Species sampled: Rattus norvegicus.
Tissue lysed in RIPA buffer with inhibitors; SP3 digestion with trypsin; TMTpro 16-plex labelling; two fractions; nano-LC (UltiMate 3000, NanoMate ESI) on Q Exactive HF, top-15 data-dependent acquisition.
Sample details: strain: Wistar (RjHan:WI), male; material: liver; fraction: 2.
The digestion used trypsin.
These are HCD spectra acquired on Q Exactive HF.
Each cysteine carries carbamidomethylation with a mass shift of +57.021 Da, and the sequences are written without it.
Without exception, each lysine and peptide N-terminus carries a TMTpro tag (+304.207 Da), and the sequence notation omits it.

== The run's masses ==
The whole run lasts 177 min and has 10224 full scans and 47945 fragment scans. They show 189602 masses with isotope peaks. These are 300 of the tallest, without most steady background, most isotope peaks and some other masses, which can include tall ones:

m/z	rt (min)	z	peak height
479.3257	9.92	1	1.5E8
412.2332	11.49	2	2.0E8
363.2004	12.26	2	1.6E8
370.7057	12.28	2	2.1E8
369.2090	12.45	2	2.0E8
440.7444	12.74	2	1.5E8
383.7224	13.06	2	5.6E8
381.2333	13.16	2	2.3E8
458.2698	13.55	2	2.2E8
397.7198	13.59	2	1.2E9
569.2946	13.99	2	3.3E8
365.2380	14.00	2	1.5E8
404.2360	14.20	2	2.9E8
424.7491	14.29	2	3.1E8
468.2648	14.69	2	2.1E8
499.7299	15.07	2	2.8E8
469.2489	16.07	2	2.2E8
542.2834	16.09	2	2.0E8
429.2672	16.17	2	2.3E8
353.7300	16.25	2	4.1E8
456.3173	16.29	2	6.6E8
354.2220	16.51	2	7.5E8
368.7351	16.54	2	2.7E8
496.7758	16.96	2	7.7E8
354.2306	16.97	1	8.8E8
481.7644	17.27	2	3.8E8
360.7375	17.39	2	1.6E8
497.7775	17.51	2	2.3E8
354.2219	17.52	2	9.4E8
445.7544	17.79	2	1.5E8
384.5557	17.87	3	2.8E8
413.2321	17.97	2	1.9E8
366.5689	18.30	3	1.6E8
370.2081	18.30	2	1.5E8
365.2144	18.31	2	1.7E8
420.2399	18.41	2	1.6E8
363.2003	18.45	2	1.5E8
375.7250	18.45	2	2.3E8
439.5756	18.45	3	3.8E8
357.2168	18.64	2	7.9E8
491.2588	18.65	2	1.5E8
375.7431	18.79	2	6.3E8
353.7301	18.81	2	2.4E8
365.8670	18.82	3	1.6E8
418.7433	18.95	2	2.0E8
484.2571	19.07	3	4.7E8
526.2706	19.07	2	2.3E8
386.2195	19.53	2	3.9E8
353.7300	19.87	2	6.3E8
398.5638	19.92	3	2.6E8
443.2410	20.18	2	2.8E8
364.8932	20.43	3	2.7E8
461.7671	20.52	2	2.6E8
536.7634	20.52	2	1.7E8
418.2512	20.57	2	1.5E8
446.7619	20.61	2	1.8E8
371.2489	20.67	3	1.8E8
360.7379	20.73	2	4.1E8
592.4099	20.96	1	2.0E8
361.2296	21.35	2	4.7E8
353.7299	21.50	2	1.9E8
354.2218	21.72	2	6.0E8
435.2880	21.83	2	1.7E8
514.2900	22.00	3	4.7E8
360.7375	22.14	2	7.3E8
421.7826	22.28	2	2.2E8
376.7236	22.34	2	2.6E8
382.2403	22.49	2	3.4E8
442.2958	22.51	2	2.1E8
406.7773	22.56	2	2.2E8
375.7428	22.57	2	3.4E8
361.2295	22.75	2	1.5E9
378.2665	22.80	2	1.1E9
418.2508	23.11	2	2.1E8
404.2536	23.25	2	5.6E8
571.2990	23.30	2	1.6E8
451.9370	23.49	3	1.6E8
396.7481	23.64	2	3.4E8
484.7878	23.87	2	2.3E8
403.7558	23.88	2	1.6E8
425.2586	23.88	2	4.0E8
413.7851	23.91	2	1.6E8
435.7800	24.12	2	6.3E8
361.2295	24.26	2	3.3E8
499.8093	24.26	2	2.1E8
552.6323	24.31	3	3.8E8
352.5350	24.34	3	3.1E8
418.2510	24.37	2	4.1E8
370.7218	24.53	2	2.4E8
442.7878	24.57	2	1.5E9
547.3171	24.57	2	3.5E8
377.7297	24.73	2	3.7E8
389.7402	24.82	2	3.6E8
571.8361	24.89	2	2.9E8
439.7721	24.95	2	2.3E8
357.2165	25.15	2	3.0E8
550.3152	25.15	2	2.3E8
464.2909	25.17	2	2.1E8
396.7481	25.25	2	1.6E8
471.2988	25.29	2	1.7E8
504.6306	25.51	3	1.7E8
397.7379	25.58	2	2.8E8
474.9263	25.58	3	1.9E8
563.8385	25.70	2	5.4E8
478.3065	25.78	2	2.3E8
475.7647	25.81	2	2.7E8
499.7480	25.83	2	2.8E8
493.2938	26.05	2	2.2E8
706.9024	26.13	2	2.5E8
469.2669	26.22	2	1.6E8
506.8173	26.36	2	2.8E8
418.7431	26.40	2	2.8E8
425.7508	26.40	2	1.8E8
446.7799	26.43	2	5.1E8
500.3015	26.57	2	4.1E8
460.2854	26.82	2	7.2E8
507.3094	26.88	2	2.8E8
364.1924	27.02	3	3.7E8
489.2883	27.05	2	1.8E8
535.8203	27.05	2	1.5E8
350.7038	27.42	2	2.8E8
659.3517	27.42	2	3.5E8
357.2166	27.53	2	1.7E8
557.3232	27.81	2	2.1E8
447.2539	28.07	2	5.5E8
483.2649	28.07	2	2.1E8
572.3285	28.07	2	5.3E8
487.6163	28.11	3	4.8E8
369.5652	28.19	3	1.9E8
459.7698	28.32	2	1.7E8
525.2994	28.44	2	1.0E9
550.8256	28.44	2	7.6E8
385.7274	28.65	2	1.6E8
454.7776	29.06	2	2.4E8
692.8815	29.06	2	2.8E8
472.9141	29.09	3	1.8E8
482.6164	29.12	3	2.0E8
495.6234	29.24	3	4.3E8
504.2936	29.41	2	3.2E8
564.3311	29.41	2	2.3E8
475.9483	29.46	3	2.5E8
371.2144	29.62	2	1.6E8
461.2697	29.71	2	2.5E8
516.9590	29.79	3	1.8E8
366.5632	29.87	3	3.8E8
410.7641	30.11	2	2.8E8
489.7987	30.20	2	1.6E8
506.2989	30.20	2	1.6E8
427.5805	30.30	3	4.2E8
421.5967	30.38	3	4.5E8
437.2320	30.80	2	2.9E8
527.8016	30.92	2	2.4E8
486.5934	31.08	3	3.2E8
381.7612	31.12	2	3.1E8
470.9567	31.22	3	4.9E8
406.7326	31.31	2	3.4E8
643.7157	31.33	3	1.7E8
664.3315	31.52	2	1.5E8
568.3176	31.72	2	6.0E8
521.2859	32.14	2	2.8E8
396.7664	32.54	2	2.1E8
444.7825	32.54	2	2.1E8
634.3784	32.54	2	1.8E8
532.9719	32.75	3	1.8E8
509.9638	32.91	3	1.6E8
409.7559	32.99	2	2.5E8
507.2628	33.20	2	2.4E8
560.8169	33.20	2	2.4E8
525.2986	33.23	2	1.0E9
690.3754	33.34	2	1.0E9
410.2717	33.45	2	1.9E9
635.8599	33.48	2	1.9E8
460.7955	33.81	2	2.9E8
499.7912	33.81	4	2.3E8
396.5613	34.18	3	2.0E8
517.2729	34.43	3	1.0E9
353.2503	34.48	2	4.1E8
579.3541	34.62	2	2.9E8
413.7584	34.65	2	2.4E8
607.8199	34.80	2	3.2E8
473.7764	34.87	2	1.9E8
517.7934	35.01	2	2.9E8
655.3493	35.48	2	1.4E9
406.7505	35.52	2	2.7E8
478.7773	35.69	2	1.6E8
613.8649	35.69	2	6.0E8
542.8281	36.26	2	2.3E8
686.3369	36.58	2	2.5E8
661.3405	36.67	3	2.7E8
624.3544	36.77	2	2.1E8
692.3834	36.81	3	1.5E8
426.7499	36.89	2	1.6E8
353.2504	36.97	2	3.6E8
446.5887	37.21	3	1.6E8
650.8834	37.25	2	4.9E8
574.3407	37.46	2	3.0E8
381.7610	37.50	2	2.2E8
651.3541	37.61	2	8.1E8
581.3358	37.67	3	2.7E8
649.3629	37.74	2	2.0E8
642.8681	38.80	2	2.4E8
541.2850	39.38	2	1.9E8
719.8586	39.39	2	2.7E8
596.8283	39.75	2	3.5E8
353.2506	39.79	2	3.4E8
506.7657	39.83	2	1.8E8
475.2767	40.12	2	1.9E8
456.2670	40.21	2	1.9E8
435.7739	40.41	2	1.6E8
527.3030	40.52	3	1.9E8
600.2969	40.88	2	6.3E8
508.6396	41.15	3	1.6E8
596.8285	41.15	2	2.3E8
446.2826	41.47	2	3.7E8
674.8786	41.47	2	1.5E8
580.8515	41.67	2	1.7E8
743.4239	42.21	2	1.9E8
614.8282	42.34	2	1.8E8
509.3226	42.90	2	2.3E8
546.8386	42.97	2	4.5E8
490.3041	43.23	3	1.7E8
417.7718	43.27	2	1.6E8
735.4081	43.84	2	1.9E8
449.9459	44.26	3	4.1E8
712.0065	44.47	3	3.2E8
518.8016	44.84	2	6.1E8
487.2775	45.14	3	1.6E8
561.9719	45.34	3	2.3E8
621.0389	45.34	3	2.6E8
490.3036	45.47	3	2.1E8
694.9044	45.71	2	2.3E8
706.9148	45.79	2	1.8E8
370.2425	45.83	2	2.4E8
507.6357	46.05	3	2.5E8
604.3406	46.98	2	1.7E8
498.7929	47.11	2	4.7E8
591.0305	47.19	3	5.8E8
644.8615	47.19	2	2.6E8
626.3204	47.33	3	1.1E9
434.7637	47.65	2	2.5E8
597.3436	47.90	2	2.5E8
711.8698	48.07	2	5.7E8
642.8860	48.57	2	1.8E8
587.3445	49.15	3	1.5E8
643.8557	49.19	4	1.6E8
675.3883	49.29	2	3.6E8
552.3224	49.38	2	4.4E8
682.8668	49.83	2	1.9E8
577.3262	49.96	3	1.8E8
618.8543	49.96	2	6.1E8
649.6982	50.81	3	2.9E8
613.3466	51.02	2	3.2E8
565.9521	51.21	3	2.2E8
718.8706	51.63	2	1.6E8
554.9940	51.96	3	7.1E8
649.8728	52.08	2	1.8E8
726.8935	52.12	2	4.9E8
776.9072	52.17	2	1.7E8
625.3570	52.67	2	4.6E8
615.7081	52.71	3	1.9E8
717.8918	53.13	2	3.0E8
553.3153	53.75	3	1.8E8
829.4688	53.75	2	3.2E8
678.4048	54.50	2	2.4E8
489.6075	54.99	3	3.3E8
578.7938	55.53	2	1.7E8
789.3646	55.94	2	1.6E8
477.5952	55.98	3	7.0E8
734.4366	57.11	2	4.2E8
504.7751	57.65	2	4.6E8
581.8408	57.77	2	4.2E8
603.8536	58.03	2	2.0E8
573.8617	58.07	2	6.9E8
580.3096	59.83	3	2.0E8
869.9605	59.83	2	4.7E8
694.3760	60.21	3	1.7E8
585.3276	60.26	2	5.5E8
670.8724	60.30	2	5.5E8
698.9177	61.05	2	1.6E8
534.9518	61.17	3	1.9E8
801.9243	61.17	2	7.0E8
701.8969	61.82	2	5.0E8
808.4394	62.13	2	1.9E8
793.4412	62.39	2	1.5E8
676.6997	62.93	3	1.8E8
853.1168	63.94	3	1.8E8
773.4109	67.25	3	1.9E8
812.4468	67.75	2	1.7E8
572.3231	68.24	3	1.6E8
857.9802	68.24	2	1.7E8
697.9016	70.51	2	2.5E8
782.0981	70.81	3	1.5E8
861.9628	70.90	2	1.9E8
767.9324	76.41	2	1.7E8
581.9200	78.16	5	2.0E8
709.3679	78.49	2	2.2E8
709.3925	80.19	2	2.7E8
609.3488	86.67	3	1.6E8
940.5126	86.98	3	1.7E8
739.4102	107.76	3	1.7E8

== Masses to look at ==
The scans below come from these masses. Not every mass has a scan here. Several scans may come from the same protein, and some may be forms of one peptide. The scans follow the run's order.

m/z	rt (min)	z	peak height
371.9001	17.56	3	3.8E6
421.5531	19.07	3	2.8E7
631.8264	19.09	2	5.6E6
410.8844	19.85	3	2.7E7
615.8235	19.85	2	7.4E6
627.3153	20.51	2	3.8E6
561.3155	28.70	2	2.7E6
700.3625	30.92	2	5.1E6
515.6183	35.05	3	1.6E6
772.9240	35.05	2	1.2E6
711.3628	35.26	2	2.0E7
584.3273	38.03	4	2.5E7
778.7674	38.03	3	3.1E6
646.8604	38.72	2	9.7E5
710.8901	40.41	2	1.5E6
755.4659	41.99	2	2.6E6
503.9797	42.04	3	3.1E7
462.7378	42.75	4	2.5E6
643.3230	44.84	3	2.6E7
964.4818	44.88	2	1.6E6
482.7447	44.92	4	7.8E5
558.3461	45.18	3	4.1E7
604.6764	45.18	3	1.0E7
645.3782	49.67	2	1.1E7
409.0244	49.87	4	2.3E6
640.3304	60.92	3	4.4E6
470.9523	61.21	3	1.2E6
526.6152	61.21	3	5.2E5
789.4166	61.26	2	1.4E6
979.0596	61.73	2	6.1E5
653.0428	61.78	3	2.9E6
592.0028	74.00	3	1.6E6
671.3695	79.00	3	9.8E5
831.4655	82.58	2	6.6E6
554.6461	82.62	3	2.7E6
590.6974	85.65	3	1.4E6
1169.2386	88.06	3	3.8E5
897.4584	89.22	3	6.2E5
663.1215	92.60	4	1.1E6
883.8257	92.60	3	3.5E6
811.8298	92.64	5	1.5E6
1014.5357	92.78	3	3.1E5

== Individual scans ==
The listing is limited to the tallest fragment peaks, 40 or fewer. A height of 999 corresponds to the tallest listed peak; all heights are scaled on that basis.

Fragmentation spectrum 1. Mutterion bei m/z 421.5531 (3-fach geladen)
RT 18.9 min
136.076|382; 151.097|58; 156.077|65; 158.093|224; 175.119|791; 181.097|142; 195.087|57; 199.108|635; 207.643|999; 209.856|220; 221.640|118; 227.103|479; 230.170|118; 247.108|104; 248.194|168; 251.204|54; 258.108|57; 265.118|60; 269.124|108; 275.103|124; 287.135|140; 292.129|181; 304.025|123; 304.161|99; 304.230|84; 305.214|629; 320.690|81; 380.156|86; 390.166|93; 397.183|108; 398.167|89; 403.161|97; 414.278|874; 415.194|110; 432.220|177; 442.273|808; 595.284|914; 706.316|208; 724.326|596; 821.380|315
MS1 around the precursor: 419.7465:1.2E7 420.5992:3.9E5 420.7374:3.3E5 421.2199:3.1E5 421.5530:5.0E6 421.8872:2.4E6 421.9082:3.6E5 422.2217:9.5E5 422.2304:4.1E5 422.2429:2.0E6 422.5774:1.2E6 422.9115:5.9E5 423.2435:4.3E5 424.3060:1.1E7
Peak annotations:
mz,ion
136.076,imm. Y
158.093,y1-NH3
175.119,y1
199.108,int. PE-CO
221.640,b1++
227.103,int. PE
258.108,int. QE
287.135,y2-NH3
292.129,int. YQ
304.161,y2
305.214,tag ion
390.166,int. PEY
414.278,a1
415.194,y3-NH3
432.220,y3
442.273,b1
595.284,y4
706.316,y5-H2O
724.326,y5
821.380,y6
Proposed sequence: HPEYQER [99%]
Source protein: Cytochrome P450 4F4 (Cyp4f4, P51869) (or a close relative)

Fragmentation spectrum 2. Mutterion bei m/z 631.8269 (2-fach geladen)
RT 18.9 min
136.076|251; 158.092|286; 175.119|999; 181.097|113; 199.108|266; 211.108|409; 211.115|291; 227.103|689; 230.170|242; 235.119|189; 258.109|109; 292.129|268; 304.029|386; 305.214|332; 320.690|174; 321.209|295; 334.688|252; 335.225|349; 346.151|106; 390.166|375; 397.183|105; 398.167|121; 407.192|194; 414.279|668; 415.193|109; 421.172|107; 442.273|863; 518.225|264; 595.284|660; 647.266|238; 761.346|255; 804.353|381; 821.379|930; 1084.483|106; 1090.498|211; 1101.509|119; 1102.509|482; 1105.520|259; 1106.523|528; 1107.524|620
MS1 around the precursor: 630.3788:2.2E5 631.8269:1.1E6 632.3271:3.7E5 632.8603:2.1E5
The same neutral mass as scan 1, at another charge and at about the same time. Recurring here: that scan's b1, y1, y4 and y6.
Peak annotations:
mz,ion
136.076,imm. Y
158.092,y1-NH3
175.119,y1
305.214,tag ion
390.166,int. PEY
414.279,a1
415.193,y3-NH3
421.172,int. EYQ
442.273,b1
518.225,int. PEYQ
595.284,y4
647.266,int. PEYQE
804.353,y6-NH3
821.379,y6
Proposed sequence: HPEYQER [98%]
Source protein: Cytochrome P450 4F4 (Cyp4f4, P51869) (or a close relative)

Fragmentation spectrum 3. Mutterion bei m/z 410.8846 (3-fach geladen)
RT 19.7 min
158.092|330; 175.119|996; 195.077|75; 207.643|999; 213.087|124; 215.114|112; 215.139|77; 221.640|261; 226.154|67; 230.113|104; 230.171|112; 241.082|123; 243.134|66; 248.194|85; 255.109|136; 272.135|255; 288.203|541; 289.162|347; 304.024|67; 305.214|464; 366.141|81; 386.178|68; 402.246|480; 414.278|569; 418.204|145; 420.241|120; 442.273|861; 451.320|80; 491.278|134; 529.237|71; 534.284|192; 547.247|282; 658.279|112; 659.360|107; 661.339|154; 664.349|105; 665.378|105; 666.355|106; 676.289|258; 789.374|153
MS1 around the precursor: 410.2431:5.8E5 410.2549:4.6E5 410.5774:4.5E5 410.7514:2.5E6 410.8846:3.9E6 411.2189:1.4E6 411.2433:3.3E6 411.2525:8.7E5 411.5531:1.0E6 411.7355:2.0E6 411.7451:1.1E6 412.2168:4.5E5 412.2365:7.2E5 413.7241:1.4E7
Peak annotations:
mz,ion
158.092,y1-NH3
175.119,y1
215.139,int. LE-CO
221.640,b1++
243.134,int. LE
272.135,y2-NH3
289.162,y2
305.214,tag ion
414.278,a1
418.204,y3
442.273,b1
529.237,y4-H2O
547.247,y4
658.279,y5-H2O
676.289,y5
789.374,y6
Proposed sequence: HLEEENR [99%]
Source protein: Methylglutaconyl-CoA hydratase, mitochondrial (Auh, F1LU71)

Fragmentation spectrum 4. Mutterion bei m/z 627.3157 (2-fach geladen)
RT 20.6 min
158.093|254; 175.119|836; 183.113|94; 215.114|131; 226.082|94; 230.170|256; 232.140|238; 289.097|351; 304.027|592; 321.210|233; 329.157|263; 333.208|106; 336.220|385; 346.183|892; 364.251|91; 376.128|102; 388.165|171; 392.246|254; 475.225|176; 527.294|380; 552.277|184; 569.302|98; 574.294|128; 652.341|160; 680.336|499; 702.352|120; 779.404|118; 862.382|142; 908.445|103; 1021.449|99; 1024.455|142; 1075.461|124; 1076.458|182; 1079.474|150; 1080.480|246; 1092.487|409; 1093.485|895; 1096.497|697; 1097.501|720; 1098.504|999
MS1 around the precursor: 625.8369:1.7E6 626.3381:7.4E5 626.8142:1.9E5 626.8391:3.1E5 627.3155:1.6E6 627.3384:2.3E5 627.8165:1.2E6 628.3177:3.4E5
Peak annotations:
mz,ion
158.093,y1-NH3
175.119,y1
215.114,y2-NH3
232.140,y2
329.157,y3-NH3
346.183,y3
364.251,a1
388.165,int. CQV
392.246,b1
475.225,y4
552.277,b2
574.294,y5
652.341,a3
680.336,b3
702.352,y6
779.404,b4
862.382,y7
908.445,b5
Proposed sequence: SCQVENGR [99%]
Source protein: Muscleblind-like protein 2 (Mbnl2, F2Z3T4) (or a close relative)

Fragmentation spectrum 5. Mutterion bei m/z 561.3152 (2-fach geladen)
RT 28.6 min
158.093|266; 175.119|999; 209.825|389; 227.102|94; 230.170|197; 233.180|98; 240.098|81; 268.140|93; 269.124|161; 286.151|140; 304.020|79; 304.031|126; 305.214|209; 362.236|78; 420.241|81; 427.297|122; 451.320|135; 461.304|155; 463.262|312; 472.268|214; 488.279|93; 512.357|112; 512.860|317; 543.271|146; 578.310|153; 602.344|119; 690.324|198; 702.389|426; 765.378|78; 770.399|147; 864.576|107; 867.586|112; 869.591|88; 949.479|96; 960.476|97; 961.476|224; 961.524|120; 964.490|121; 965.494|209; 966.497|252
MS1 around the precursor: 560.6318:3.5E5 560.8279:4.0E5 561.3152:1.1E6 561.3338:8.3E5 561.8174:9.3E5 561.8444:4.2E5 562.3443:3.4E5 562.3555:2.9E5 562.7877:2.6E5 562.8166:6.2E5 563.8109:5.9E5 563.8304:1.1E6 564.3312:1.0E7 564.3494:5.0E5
Peak annotations:
mz,ion
158.093,y1-NH3
175.119,y1
286.151,y2-NH3
305.214,tag ion
420.241,b1
578.310,b3
702.389,y6
Proposed sequence: DASLQQR [80%]; or none of these [20%]
Source protein: E3 ubiquitin-protein ligase RNF114 (Rnf114, Q6J2U6), if the peptide is right

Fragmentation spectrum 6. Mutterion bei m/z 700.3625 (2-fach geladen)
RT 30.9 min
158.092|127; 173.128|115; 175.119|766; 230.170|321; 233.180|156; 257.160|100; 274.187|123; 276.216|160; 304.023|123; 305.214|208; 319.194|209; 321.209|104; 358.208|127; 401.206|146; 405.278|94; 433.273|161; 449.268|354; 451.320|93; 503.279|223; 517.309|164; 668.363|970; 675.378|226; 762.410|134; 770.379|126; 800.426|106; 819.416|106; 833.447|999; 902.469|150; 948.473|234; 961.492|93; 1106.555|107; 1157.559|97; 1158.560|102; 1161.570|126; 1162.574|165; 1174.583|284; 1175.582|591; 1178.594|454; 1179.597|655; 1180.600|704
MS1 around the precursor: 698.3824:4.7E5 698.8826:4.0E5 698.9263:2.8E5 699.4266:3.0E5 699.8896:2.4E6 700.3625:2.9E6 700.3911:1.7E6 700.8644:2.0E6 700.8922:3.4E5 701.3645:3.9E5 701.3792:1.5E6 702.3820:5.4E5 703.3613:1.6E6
Peak annotations:
mz,ion
158.092,y1-NH3
175.119,y1
257.160,y2-NH3
274.187,y2
305.214,tag ion
358.208,y3-NH3
503.279,b2-CH4SO
517.309,y5
668.363,precursor-CH4SO++
675.378,y7
762.410,y8
819.416,b6-CH4SO
833.447,y9
948.473,y10
961.492,b8-CH4SO
Proposed sequence: M[Oxidation]DASASAATVR [99%]
Source protein: Aflatoxin B1 aldehyde reductase member 2 (Akr7a2, Q8CG45)

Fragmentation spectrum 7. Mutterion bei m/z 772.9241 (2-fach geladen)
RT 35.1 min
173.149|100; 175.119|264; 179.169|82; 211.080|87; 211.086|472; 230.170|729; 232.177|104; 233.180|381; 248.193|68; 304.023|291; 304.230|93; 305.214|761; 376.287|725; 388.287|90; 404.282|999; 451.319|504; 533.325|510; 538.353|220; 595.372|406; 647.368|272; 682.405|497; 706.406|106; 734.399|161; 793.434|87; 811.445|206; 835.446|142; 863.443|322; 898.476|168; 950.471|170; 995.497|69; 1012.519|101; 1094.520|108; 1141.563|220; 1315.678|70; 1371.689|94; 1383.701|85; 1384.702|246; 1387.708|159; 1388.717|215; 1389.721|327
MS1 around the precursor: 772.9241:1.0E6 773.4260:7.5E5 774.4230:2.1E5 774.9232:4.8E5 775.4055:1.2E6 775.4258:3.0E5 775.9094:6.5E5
Peak annotations:
mz,ion
305.214,tag ion
376.287,a1
404.282,b1
451.319,y1
533.325,b2
538.353,y2
595.372,y3
647.368,b3
682.405,y4
706.406,a4
734.399,b4
793.434,y5-H2O
811.445,y5
835.446,a5
863.443,b5
898.476,y6
950.471,b6
995.497,y7-NH3
1012.519,y7
1094.520,b8
1141.563,y8
Proposed sequence: VENSESGSK [99%]
Source protein: Myosin light chain kinase, smooth muscle (Mylk, D3ZFU9)

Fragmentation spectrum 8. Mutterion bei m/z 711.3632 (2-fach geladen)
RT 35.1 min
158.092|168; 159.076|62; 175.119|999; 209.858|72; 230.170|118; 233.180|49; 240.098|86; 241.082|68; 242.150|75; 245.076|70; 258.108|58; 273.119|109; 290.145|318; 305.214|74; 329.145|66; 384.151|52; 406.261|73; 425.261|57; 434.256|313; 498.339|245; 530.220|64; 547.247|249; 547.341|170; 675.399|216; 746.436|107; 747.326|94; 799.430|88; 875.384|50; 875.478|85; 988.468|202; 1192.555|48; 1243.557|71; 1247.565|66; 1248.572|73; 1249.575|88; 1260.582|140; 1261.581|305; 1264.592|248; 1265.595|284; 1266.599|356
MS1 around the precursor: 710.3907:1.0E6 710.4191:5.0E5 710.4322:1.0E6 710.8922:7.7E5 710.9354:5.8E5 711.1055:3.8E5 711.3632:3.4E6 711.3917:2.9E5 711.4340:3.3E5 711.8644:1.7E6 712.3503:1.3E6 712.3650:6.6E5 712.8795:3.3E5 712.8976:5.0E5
Peak annotations:
mz,ion
158.092,y1-NH3
175.119,y1
240.098,int. EQ-H2O
242.150,int. LQ
245.076,int. ED
258.108,int. EQ
273.119,y2-NH3
290.145,y2
305.214,tag ion
329.145,int. QAE
406.261,a1
434.256,b1
530.220,y4-NH3
547.247,y4
547.341,b2
675.399,b3
746.436,b4
747.326,y6
875.384,y7
875.478,b5
988.468,y8
Proposed sequence: ELQAEQEDR [99%]
Source protein: Vigilin (Hdlbp, Q9Z1A6)

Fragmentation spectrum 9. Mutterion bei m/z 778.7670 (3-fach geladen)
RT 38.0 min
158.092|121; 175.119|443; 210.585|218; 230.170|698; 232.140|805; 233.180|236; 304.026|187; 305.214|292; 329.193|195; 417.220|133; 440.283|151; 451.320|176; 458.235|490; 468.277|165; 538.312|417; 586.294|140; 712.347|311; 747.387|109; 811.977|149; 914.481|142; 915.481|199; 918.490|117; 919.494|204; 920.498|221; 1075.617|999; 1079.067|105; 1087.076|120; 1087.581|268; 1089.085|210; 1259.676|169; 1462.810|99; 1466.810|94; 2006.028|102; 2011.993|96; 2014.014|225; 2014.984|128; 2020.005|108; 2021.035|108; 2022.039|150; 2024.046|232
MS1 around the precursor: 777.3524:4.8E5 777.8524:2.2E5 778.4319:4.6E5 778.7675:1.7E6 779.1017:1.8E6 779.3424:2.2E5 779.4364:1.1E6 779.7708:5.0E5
Peak annotations:
mz,ion
158.092,y1-NH3
175.119,y1
232.140,y2
305.214,tag ion
440.283,a1
458.235,y4
468.277,b1
538.312,y7++
586.294,y5
712.347,b3
811.977,y9++
1075.617,y7
1259.676,b5
Proposed sequence: YEDKDGKQPEGR [99%]
Source protein: Aflatoxin B1 aldehyde reductase member 2 (Akr7a2, Q8CG45)

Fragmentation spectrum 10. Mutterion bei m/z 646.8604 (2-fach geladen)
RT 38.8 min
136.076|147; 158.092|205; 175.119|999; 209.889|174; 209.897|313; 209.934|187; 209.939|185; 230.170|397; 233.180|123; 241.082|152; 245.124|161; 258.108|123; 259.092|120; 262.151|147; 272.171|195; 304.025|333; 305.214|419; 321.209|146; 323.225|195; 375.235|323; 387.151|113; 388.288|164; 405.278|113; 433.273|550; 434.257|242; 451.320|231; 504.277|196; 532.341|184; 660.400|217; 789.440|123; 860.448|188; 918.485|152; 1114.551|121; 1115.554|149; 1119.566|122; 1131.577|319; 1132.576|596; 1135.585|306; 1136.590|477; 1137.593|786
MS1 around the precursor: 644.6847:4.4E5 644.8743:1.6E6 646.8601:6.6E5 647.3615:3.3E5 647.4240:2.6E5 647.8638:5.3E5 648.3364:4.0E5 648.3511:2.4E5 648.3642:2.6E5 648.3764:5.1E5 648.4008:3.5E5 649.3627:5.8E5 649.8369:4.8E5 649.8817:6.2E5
Peak annotations:
mz,ion
158.092,y1-NH3
175.119,y1
245.124,y2-NH3
262.151,y2
305.214,tag ion
375.235,y3
387.151,int. QEE
405.278,a1
433.273,b1
504.277,y4
532.341,b2
660.400,b3
789.440,b4
860.448,y7
918.485,b5
Proposed sequence: QVQEEISR [99%]
Source protein: Nucleoporin p58/p45 (Nup58, P70581)

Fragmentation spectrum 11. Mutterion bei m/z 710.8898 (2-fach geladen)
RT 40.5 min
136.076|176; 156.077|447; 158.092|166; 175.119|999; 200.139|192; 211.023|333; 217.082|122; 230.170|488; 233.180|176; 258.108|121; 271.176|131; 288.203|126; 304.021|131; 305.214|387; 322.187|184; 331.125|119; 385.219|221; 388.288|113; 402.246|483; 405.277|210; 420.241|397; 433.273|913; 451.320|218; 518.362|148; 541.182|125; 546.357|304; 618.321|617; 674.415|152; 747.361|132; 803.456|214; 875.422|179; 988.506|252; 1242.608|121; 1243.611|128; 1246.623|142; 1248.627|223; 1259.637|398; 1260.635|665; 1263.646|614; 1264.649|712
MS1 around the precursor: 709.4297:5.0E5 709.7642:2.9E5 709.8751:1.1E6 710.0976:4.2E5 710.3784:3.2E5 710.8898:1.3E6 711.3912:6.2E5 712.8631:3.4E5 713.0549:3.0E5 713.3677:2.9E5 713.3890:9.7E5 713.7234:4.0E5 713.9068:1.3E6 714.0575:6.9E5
Peak annotations:
mz,ion
158.092,y1-NH3
175.119,y1
217.082,int. ES
258.108,int. QE
271.176,y2-NH3
288.203,y2
305.214,tag ion
331.125,int. SEN
385.219,y3-NH3
402.246,y3
405.277,a1
433.273,b1
518.362,a2
546.357,b2
618.321,y5
674.415,b3
747.361,y6
803.456,b4
875.422,y7
988.506,y8
Proposed sequence: QIQESENIR [99%]
Source protein: Myosin light chain kinase, smooth muscle (Mylk, D3ZFU9)

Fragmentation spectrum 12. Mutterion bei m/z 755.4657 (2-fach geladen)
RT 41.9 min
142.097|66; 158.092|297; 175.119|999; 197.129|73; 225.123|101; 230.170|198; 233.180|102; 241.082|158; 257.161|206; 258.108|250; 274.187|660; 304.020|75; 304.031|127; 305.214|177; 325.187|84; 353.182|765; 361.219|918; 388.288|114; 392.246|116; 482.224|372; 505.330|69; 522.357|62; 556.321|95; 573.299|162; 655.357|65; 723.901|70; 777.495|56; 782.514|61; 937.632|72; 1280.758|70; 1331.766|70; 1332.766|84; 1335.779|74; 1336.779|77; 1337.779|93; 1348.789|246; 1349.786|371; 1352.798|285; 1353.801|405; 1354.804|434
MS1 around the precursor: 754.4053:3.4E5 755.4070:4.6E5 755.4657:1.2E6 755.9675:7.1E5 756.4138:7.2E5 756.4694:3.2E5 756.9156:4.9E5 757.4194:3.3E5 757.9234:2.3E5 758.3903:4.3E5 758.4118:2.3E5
Peak annotations:
mz,ion
158.092,y1-NH3
175.119,y1
257.161,y2-NH3
274.187,y2
305.214,tag ion
361.219,y3
392.246,b1
505.330,b2
573.299,y5
937.632,b3
Proposed sequence: SLKPDSVR [99%]
Source protein: Aflatoxin B1 aldehyde reductase member 2 (Akr7a2, Q8CG45)

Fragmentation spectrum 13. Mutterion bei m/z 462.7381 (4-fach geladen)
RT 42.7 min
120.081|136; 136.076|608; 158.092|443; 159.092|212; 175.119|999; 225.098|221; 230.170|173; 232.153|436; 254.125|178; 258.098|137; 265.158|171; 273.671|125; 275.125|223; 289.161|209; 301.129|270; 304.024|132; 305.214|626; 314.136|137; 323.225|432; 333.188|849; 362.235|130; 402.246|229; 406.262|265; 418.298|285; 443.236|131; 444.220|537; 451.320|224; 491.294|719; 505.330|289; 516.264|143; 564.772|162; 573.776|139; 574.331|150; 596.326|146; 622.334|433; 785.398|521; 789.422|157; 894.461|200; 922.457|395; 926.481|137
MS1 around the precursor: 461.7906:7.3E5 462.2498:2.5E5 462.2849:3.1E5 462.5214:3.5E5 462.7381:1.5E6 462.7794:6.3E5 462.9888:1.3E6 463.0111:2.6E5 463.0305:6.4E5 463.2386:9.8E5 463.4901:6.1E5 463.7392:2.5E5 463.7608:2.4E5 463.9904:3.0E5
Peak annotations:
mz,ion
136.076,imm. Y
158.092,y1-NH3
159.092,imm. W
175.119,y1
225.098,int. HS
275.125,int. HH
301.129,int. YH
305.214,tag ion
333.188,y3
443.236,y4-H2O
444.220,y4-NH3
491.294,b1
564.772,b6-H2O++
573.776,b6++
574.331,y5
622.334,b2
785.398,b3
789.422,y7
894.461,a4
922.457,b4
926.481,y8
Proposed sequence: WMYHHSQLQGTR [99%]
Source protein: Aflatoxin B1 aldehyde reductase member 2 (Akr7a2, Q8CG45)

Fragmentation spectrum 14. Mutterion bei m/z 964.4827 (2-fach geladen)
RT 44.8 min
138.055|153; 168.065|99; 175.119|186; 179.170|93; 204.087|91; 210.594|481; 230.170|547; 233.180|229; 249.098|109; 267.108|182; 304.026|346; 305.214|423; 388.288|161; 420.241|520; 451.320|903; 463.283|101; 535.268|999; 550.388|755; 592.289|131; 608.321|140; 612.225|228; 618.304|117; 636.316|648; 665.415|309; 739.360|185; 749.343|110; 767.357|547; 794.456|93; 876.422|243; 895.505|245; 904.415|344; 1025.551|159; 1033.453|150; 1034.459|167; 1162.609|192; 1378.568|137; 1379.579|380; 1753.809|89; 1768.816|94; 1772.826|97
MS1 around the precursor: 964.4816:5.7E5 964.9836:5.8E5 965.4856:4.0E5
Peak annotations:
mz,ion
249.098,int. HE-H2O
267.108,int. HE
305.214,tag ion
420.241,b1
451.320,y1
535.268,b2
550.388,y2
608.321,a3
618.304,b3-H2O
636.316,b3
665.415,y3
739.360,a4
749.343,b4-H2O
767.357,b4
794.456,y4
876.422,a5
895.505,y5
904.415,b5
1033.453,b6
1034.459,b6 isotope
1378.568,b9
Proposed sequence: DDTMHETEDVK [99%]
Source protein: Cytochrome b-c1 complex subunit 7 (Uqcrb, K3W4V0)

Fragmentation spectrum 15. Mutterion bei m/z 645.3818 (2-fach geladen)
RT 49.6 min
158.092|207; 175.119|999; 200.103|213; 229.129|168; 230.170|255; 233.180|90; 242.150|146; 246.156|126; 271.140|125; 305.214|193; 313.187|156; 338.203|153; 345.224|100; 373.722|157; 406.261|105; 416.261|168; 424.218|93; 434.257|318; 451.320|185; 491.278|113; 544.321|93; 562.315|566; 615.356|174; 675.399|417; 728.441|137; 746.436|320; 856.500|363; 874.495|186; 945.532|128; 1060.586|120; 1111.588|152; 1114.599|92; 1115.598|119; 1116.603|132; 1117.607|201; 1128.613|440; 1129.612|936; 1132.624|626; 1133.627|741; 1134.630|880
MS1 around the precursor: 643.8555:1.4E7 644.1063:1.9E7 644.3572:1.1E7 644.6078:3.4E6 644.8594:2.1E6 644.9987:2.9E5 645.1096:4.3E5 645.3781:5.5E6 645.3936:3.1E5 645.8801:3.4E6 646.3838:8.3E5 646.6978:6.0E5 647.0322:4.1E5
Peak annotations:
mz,ion
158.092,y1-NH3
175.119,y1
200.103,int. AQ
229.129,y2-NH3
242.150,int. QL
246.156,y2
271.140,int. AQA
305.214,tag ion
313.187,int. QLA
345.224,y3
406.261,a1
416.261,y4
434.257,b1
544.321,y5
562.315,b2
615.356,y6
675.399,b3
728.441,y7
746.436,b4
856.500,y8
874.495,b5
945.532,b6
Proposed sequence: EQLAQAVAR [99%]
Source protein: Vigilin (Hdlbp, Q9Z1A6)

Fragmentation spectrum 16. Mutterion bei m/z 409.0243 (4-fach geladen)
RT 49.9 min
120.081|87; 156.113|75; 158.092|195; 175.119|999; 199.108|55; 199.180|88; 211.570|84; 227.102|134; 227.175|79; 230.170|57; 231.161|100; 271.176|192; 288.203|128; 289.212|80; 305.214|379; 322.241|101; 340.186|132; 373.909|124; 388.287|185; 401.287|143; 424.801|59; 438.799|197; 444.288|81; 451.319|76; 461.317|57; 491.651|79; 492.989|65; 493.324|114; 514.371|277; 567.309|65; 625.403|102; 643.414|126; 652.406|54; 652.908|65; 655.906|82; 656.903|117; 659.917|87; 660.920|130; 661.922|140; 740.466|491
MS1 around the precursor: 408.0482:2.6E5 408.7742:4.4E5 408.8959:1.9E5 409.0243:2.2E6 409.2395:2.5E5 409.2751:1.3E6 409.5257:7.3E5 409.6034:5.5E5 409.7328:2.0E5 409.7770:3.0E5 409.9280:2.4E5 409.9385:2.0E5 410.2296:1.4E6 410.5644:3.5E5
Peak annotations:
mz,ion
158.092,y1-NH3
175.119,y1
199.108,int. PE-CO
199.180,int. LI-CO
227.102,int. PE
227.175,int. LI
231.161,b1++
271.176,y2-NH3
288.203,y2
305.214,tag ion
340.186,int. PEL
373.909,b4+++
401.287,y3
438.799,b2-NH3++
461.317,b1
514.371,y4
625.403,y5-H2O
643.414,y5
740.466,y6
Proposed sequence: RKPELILR [70%]; or RKPEIILR [30%]
Source protein: Cytochrome P450 4F4 (Cyp4f4, P51869) (or a close relative)

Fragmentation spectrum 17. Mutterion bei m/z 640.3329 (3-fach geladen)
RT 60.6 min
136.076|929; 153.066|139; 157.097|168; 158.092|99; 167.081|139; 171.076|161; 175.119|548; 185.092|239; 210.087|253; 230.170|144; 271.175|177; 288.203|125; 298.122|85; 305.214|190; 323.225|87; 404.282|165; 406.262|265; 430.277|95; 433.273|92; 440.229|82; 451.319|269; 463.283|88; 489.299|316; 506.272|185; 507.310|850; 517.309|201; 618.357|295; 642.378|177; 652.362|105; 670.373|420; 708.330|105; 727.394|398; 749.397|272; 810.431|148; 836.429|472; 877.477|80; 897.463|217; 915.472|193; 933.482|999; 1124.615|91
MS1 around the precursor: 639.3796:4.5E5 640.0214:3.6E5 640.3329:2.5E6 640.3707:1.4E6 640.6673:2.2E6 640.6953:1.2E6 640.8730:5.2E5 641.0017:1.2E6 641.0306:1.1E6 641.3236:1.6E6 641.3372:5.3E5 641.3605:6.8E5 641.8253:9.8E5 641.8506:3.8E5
Peak annotations:
mz,ion
136.076,imm. Y
157.097,int. PS-CO
158.092,y1-NH3
167.081,int. PS-H2O
175.119,y1
185.092,int. PS
271.175,y2-NH3
288.203,y2
305.214,tag ion
406.262,b1
430.277,y4
489.299,b2-H2O
507.310,b2
517.309,y5
618.357,y6
642.378,a3
652.362,b3-H2O
670.373,b3
727.394,b4
749.397,y7
810.431,b5-H2O
836.429,y8
897.463,b6-H2O
915.472,b6
933.482,y9
Proposed sequence: TTYGTSAPSMTSAALR [99%]
Source protein: Aflatoxin B1 aldehyde reductase member 2 (Akr7a2, Q8CG45)

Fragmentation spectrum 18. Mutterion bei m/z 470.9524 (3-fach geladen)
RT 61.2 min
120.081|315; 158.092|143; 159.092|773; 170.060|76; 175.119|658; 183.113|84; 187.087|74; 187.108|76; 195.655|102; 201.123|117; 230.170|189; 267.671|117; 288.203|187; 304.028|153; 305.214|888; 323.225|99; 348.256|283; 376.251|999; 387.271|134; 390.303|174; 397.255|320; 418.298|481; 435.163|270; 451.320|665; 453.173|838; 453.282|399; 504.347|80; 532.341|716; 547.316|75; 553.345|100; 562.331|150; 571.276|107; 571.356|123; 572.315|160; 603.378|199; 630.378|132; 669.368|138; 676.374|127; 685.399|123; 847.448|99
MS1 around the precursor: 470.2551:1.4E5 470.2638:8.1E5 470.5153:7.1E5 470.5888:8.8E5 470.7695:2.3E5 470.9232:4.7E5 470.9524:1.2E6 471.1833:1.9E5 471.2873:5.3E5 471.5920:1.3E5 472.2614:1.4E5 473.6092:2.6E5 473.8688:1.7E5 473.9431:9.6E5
Peak annotations:
mz,ion
158.092,y1-NH3
175.119,y1
305.214,tag ion
390.303,a1
418.298,b1
504.347,a2
532.341,b2
572.315,y5
669.368,y6
Proposed sequence: INIPPPSVNR [90%]
Source protein: Vigilin (Hdlbp, Q9Z1A6)

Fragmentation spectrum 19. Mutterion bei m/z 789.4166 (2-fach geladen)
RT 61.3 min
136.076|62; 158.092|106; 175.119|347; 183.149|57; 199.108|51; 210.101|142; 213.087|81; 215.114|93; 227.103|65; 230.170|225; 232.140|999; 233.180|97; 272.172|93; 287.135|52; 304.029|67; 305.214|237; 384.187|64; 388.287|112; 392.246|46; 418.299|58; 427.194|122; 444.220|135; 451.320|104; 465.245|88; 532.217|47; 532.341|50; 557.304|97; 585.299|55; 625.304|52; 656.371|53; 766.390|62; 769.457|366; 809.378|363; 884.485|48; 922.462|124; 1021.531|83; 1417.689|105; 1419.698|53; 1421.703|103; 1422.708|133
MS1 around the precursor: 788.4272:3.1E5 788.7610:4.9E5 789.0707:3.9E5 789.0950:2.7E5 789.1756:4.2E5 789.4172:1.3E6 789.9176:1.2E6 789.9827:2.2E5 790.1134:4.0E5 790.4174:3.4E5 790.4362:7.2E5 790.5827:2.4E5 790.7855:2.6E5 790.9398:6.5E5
Peak annotations:
mz,ion
158.092,y1-NH3
175.119,y1
213.087,int. PD
215.114,y2-NH3
232.140,y2
305.214,tag ion
427.194,y4-NH3
444.220,y4
465.245,b1
557.304,y5
656.371,y6
769.457,y7
809.378,b4
884.485,y8
922.462,b5
1021.531,b6
Proposed sequence: CTQDIVLPDGR [99%]
Source protein: Cytochrome P450 4F4 (Cyp4f4, P51869) (or a close relative)

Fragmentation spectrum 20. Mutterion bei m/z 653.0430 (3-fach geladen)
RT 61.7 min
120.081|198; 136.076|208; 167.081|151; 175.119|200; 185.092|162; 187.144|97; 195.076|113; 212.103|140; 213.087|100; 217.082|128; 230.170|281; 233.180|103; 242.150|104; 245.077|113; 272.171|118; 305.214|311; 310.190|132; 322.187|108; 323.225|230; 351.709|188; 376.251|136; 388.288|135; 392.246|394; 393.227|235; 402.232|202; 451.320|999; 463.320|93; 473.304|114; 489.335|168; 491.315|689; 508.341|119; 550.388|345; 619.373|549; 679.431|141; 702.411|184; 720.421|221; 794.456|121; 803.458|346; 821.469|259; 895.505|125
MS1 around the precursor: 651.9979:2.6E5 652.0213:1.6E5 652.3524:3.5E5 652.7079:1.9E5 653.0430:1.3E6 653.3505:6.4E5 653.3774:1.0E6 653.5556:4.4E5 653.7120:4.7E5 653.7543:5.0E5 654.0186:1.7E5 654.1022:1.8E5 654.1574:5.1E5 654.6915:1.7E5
Peak annotations:
mz,ion
217.082,int. TD
242.150,int. LQ
245.077,int. DE
305.214,tag ion
392.246,b1
451.320,y1
463.320,a2
473.304,b2-H2O
491.315,b2
550.388,y2
619.373,b3
679.431,y3
702.411,b4-H2O
720.421,b4
794.456,y4
803.458,b5-H2O
821.469,b5
895.505,y5
Proposed sequence: SVQTTLQTDEVK [99%]
Source protein: Erlin-2 (Erlin2, B5DEH2)

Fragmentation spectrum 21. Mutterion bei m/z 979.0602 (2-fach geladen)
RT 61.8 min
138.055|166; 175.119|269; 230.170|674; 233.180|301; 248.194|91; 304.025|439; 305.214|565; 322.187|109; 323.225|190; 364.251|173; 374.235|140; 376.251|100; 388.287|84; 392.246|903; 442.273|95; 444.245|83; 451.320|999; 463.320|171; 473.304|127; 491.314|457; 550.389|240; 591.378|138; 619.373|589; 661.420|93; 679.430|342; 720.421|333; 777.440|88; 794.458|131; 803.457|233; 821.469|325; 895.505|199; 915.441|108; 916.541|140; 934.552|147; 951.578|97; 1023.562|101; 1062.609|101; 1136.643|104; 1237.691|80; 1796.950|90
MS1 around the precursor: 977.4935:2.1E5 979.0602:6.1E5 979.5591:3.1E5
Same neutral mass as scan 20, at another charge and at about the same time. Shared peaks include that scan's b3, b4, b5, y1, y2, y3, y4 and y5.
Peak annotations:
mz,ion
305.214,tag ion
364.251,a1
392.246,b1
444.245,int. QTTL
451.320,y1
463.320,a2
473.304,b2-H2O
491.314,b2
550.389,y2
591.378,a3
619.373,b3
661.420,y3-H2O
679.430,y3
720.421,b4
794.458,y4
803.457,b5-H2O
821.469,b5
895.505,y5
916.541,b6-H2O
934.552,b6
1023.562,y6
1062.609,b7
1136.643,y7
1237.691,y8
Proposed sequence: SVQTTLQTDEVK [99%]
Source protein: Erlin-2 (Erlin2, B5DEH2)

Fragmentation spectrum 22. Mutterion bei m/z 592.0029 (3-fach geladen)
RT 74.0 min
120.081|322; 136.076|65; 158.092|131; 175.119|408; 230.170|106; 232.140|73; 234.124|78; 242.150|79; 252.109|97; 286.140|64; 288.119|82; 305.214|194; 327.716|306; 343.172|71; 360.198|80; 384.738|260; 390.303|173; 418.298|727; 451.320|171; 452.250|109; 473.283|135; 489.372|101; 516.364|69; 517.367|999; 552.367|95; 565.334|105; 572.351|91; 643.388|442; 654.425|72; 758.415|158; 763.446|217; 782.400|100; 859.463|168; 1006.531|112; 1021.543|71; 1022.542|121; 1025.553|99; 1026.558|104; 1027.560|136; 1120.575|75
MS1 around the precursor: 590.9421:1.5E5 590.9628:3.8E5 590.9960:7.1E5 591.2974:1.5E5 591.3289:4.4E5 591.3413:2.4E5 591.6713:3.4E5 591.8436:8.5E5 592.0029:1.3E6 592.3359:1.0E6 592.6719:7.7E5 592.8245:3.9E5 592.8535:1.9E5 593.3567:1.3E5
Peak annotations:
mz,ion
120.081,imm. F
158.092,y1-NH3
175.119,y1
232.140,y2
242.150,int. IQ
252.109,int. HN
286.140,int. DAV
288.119,int. TDA
305.214,tag ion
327.716,b3++
343.172,y3-NH3
360.198,y3
384.738,b4++
390.303,a1
418.298,b1
473.283,y4
489.372,a2
517.367,b2
572.351,y5
643.388,y6
654.425,b3
758.415,y7
859.463,y8
1006.531,y9
1120.575,y10
Proposed sequence: LVHNFTDAVIQGR [99%]
Source protein: Cytochrome P450 4F4 (Cyp4f4, P51869)

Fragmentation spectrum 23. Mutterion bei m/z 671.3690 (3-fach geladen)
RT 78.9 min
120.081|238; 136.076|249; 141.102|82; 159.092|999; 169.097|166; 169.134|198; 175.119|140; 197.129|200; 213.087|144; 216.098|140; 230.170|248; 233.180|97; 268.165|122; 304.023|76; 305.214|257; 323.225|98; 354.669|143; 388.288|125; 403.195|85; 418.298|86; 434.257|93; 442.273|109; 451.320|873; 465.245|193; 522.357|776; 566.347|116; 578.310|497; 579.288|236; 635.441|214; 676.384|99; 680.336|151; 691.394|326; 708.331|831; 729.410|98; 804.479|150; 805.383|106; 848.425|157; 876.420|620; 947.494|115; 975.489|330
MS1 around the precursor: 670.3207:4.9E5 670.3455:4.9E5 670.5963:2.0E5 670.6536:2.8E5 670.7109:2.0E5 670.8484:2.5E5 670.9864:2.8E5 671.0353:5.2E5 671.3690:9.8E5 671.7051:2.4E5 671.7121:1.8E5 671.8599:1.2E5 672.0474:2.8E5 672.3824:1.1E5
Peak annotations: none
Proposed sequence: none found

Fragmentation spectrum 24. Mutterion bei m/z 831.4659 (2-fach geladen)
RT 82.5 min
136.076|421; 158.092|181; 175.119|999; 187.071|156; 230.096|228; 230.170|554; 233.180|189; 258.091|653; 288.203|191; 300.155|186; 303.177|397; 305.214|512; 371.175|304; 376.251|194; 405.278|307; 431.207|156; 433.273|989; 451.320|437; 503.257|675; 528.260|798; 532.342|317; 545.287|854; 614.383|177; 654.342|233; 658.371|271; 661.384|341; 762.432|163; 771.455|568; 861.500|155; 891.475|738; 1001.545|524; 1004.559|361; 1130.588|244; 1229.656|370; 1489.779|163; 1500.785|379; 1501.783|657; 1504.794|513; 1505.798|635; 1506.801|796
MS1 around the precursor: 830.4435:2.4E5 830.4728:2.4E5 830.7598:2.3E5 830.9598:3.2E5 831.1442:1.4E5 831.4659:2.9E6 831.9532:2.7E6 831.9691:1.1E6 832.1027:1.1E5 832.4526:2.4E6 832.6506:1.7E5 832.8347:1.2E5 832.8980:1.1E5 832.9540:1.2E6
Peak annotations:
mz,ion
158.092,y1-NH3
175.119,y1
230.096,int. PC-CO
258.091,int. PC
288.203,y2
305.214,tag ion
371.175,int. LPC
405.278,a1
431.207,y3-NH3
433.273,b1
528.260,y4-NH3
532.342,b2
545.287,y4
658.371,y5
661.384,b3
762.432,b4
771.455,y6
891.475,b5
1001.545,y8
1004.559,b6
1130.588,y9
1229.656,y10
Proposed sequence: QVETELLPCLR [99%]
Source protein: Aflatoxin B1 aldehyde reductase member 2 (Akr7a2, Q8CG45)

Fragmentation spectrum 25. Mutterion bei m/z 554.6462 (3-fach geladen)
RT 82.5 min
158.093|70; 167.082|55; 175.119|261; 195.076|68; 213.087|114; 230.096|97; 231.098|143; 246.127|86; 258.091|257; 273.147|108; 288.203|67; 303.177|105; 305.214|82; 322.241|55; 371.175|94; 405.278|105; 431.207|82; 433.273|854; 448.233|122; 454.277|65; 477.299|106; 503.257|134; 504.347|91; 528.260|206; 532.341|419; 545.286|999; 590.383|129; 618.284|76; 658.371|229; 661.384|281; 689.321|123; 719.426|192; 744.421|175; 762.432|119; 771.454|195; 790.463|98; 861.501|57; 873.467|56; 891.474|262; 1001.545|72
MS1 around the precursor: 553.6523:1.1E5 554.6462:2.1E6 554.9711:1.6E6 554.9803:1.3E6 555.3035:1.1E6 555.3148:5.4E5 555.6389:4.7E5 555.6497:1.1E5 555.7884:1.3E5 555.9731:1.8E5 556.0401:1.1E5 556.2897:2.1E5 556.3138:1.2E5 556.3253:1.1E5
The same neutral mass as scan 24, in a different charge state and at about the same time. Recurring here: scan 24's b4, b5, y1, y2, y4, y5, y6 and y8.
Peak annotations:
mz,ion
158.093,y1-NH3
175.119,y1
213.087,int. ET-H2O
230.096,int. PC-CO
231.098,int. ET
258.091,int. PC
273.147,y4++
288.203,y2
305.214,tag ion
371.175,int. LPC
405.278,a1
431.207,y3-NH3
433.273,b1
448.233,y3
504.347,a2
528.260,y4-NH3
532.341,b2
545.286,y4
658.371,y5
661.384,b3
744.421,b4-H2O
762.432,b4
771.454,y6
873.467,b5-H2O
891.474,b5
1001.545,y8
Proposed sequence: QVETELLPCLR [99%]
Source protein: Aflatoxin B1 aldehyde reductase member 2 (Akr7a2, Q8CG45)
Probably co-isolated: ATLEAAIADAEQR, charge 3, m/z 554.97; its peaks: y2 303.177, b2 477.299, y4 503.257, b3 590.383, y5 618.284, y6 689.321, b4 719.426, b5 790.463, b6 861.501

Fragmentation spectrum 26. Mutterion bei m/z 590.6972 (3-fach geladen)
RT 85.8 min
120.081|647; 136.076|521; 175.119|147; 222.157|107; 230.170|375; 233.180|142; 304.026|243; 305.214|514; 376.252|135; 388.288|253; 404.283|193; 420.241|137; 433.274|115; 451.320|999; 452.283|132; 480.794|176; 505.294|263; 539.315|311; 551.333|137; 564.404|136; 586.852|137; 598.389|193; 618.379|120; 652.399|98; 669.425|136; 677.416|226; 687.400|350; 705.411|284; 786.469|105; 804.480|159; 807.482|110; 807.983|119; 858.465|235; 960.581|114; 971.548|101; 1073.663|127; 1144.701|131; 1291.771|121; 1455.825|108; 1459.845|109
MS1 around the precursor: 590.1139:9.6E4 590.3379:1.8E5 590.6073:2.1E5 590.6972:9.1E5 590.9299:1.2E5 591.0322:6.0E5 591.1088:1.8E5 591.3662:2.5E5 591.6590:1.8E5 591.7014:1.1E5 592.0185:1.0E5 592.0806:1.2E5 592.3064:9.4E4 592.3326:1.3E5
Peak annotations:
mz,ion
120.081,imm. F
305.214,tag ion
420.241,b1
451.320,y1
551.333,b7++
586.852,b8++
598.389,y2
652.399,y3-NH3
669.425,y3
858.465,b5-NH3
971.548,b6-NH3
Proposed sequence: DRLEGLLAFK [90%]
Source protein: Methylglutaconyl-CoA hydratase, mitochondrial (Auh, F1LU71)

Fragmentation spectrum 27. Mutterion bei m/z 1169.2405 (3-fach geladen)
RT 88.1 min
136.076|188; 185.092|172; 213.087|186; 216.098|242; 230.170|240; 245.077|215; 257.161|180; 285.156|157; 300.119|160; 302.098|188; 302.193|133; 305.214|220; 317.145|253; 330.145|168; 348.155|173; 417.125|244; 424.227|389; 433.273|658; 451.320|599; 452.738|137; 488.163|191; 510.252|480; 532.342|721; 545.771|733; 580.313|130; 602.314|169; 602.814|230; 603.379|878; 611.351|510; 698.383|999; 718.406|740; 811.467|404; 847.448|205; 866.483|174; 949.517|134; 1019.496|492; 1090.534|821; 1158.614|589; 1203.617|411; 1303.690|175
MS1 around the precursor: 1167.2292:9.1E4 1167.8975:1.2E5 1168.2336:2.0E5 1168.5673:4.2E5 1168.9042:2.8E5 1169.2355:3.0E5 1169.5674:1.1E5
Peak annotations: none
Proposed sequence: unassigned

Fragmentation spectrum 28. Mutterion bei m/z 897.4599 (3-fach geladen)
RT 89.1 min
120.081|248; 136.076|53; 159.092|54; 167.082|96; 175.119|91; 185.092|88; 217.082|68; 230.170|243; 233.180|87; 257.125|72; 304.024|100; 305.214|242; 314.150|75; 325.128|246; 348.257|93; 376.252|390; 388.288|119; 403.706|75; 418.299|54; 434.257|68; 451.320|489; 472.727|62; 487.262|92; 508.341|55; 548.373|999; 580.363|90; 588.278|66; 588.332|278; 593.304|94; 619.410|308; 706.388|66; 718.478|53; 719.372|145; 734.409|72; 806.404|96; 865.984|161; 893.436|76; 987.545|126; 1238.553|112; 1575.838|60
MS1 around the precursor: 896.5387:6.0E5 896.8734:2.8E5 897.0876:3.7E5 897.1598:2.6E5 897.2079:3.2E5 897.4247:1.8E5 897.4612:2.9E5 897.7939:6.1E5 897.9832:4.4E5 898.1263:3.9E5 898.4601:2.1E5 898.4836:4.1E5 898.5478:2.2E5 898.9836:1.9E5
Peak annotations:
mz,ion
120.081,imm. F
167.082,int. PS-H2O
185.092,int. PS
217.082,int. SE
257.125,int. GAQ
305.214,tag ion
348.257,a1
376.252,b1
451.320,y1
548.373,y2
588.278,int. PSFGAQ
588.332,b3
619.410,y3
718.478,y4
719.372,b4
806.404,b5
893.436,b6
1238.553,b9
Proposed sequence: APDMSSSEEFPSFGAQVAPK [99%]
Source protein: a variant or close relative of Vigilin (Hdlbp, Q9Z1A6)

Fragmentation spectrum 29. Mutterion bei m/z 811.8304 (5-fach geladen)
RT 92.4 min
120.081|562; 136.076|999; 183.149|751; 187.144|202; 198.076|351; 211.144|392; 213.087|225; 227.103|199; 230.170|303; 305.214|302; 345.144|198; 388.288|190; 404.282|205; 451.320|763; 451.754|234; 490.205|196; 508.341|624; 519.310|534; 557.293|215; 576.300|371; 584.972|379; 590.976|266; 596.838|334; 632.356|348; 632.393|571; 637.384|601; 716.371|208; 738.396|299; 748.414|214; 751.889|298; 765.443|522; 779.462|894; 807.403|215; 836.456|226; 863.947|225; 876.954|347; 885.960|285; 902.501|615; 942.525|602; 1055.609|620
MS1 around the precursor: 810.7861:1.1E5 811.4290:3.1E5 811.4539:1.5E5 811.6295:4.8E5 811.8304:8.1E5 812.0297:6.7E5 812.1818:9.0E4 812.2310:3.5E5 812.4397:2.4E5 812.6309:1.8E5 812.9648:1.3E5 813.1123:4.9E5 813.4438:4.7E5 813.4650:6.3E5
Peak annotations:
mz,ion
120.081,imm. F
136.076,imm. Y
183.149,int. PI-CO
211.144,int. PI
213.087,int. PD
305.214,tag ion
404.282,b1
451.320,y1
451.754,y5++
508.341,y2
519.310,b2
557.293,b12+++
590.976,b13+++
596.838,b7++
632.356,b8++
632.393,b3
637.384,y3
716.371,y9++
738.396,b10++
748.414,y4-NH3
751.889,y10++
765.443,y4
779.462,b4
807.403,y11-NH3++
863.947,y12-NH3++
876.954,b13-H2O++
885.960,b13++
902.501,y5
942.525,b5
1055.609,b6
Proposed sequence: VDLFYLHAPDHGTPIVETLQACQQLHQEGK isolated at M+2 [98%]
Source protein: Aflatoxin B1 aldehyde reductase member 2 (Akr7a2, Q8CG45)

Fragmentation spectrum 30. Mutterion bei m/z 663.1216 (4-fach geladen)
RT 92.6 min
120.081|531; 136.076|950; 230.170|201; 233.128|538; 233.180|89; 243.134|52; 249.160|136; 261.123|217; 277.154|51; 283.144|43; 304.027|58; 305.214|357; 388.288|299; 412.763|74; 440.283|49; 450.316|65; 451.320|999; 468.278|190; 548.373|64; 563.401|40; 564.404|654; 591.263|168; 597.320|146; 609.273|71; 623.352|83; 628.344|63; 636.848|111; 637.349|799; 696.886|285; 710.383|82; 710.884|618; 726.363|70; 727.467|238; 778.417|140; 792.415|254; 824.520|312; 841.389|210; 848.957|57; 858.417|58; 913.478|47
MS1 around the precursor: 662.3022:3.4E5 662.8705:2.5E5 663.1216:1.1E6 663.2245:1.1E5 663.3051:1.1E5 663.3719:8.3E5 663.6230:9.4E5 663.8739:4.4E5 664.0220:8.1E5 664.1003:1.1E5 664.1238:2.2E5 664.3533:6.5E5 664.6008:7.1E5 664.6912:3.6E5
Peak annotations:
mz,ion
120.081,imm. F
136.076,imm. Y
233.128,int. PY-CO
243.134,int. LE
249.160,int. YL-CO
261.123,int. PY
277.154,int. YL
305.214,tag ion
412.763,y4++
440.283,a1
451.320,y1
468.278,b1
564.404,y2
597.320,b2
628.344,b5-H2O++
637.349,b5++
710.884,b6++
726.363,b3
727.467,y3
792.415,b7++
824.520,y4
841.389,b4
848.957,b8++
913.478,b9++
Proposed sequence: YEEDKFYLEPYLK [99%]
Source protein: Cytochrome b-c1 complex subunit 7 (Uqcrb, K3W4V0)

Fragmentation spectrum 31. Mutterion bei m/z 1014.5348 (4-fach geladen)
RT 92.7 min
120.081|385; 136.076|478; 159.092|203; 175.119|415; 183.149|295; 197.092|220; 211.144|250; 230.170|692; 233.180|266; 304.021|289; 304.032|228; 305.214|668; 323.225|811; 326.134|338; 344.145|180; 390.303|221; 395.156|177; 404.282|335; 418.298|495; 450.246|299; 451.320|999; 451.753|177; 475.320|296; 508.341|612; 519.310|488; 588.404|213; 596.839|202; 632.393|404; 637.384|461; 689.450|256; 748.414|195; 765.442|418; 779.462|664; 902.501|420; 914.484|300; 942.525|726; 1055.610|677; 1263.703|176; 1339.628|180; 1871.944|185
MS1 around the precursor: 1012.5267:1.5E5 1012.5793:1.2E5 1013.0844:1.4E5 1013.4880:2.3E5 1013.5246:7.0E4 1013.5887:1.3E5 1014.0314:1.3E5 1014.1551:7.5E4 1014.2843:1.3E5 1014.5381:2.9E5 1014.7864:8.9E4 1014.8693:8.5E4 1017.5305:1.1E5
Peak annotations:
mz,ion
120.081,imm. F
136.076,imm. Y
183.149,int. PI-CO
211.144,int. PI
305.214,tag ion
404.282,b1
451.320,y1
451.753,y5++
508.341,y2
519.310,b2
596.839,b7++
632.393,b3
637.384,y3
748.414,y4-NH3
765.442,y4
779.462,b4
902.501,y5
942.525,b5
1055.610,b6
1263.703,b8
Proposed sequence: VDLFYLHAPDHGTPIVETLQACQQLHQEGK isolated at M+2 [85%]; or none of these [15%]
Source protein: Aflatoxin B1 aldehyde reductase member 2 (Akr7a2, Q8CG45)

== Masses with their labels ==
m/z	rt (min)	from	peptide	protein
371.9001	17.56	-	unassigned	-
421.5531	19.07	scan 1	HPEYQER	Cyp4f4 (or a close relative)
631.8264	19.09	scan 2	HPEYQER	Cyp4f4 (or a close relative)
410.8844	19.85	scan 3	HLEEENR	Auh
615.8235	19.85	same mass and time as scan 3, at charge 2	HLEEENR	Auh
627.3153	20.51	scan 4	SCQVENGR	Mbnl2 (or a close relative)
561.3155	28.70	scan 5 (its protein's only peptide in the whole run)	DASLQQR (uncertain)	Rnf114, if the peptide is right (rests on one peptide)
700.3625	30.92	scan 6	M[Oxidation]DASASAATVR	Akr7a2
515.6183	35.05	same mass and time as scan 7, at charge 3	VENSESGSK	Mylk
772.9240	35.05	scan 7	VENSESGSK	Mylk
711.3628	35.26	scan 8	ELQAEQEDR	Hdlbp
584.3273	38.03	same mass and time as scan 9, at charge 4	YEDKDGKQPEGR	Akr7a2
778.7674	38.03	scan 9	YEDKDGKQPEGR	Akr7a2
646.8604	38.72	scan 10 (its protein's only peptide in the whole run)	QVQEEISR	Nup58 (rests on one peptide)
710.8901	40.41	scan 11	QIQESENIR	Mylk
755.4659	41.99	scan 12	SLKPDSVR	Akr7a2
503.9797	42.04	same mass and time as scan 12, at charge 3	SLKPDSVR	Akr7a2
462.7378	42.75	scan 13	WMYHHSQLQGTR	Akr7a2
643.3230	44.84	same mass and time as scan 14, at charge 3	DDTMHETEDVK	Uqcrb
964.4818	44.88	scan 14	DDTMHETEDVK	Uqcrb
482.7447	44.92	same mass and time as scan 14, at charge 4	DDTMHETEDVK	Uqcrb
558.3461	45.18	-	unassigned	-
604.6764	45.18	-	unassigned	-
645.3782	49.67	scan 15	EQLAQAVAR	Hdlbp
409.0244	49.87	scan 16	RKPELILR (I or L uncertain)	Cyp4f4 (or a close relative)
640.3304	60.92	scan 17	TTYGTSAPSMTSAALR	Akr7a2
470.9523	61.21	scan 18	INIPPPSVNR	Hdlbp
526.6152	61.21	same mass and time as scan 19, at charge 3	CTQDIVLPDGR	Cyp4f4 (or a close relative)
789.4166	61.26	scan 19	CTQDIVLPDGR	Cyp4f4 (or a close relative)
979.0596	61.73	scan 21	SVQTTLQTDEVK	Erlin2
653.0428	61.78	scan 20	SVQTTLQTDEVK	Erlin2
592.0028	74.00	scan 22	LVHNFTDAVIQGR	Cyp4f4
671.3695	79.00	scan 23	unassigned	-
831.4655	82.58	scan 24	QVETELLPCLR	Akr7a2
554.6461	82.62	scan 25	QVETELLPCLR	Akr7a2
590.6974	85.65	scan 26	DRLEGLLAFK	Auh
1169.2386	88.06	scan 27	unassigned	-
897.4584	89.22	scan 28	APDMSSSEEFPSFGAQVAPK	a variant or close relative of Hdlbp
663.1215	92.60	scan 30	YEEDKFYLEPYLK	Uqcrb
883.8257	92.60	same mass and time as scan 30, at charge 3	YEEDKFYLEPYLK	Uqcrb
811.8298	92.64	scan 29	VDLFYLHAPDHGTPIVETLQACQQLHQEGK isolated at M+2	Akr7a2
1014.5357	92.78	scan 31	VDLFYLHAPDHGTPIVETLQACQQLHQEGK isolated at M+2	Akr7a2

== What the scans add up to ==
- Scans 1, 2, 16, 19 and 22: 4 peptides of Cytochrome P450 4F4 (Cyp4f4, P51869). These scans cover residues 262-274, 347-353, 402-412 and 500-507 of its 522 residues. 3 of the peptides could also come from a close relative.
- Scans 3 and 26: 2 peptides of Methylglutaconyl-CoA hydratase, mitochondrial (Auh, F1LU71). These scans cover residues 57-63 and 296-305 of its 315 residues.
- Scans 6, 9, 12, 13, 17, 24, 25, 29 and 31: 7 peptides of Aflatoxin B1 aldehyde reductase member 2 (Akr7a2, Q8CG45). These scans cover residues 59-69, 121-128, 143-172, 214-224, 247-258 and 290-317 of its 367 residues.
- Scans 7 and 11: 2 peptides of Myosin light chain kinase, smooth muscle (Mylk, D3ZFU9). These scans cover residues 1320-1337 of its 1961 residues.
- Scans 8, 15, 18 and 28: 4 peptides of Vigilin (Hdlbp, Q9Z1A6) or of its close relatives.
- Scans 14 and 30: 2 peptides of Cytochrome b-c1 complex subunit 7 (Uqcrb, K3W4V0). These scans cover residues 35-45 and 84-96 of its 111 residues.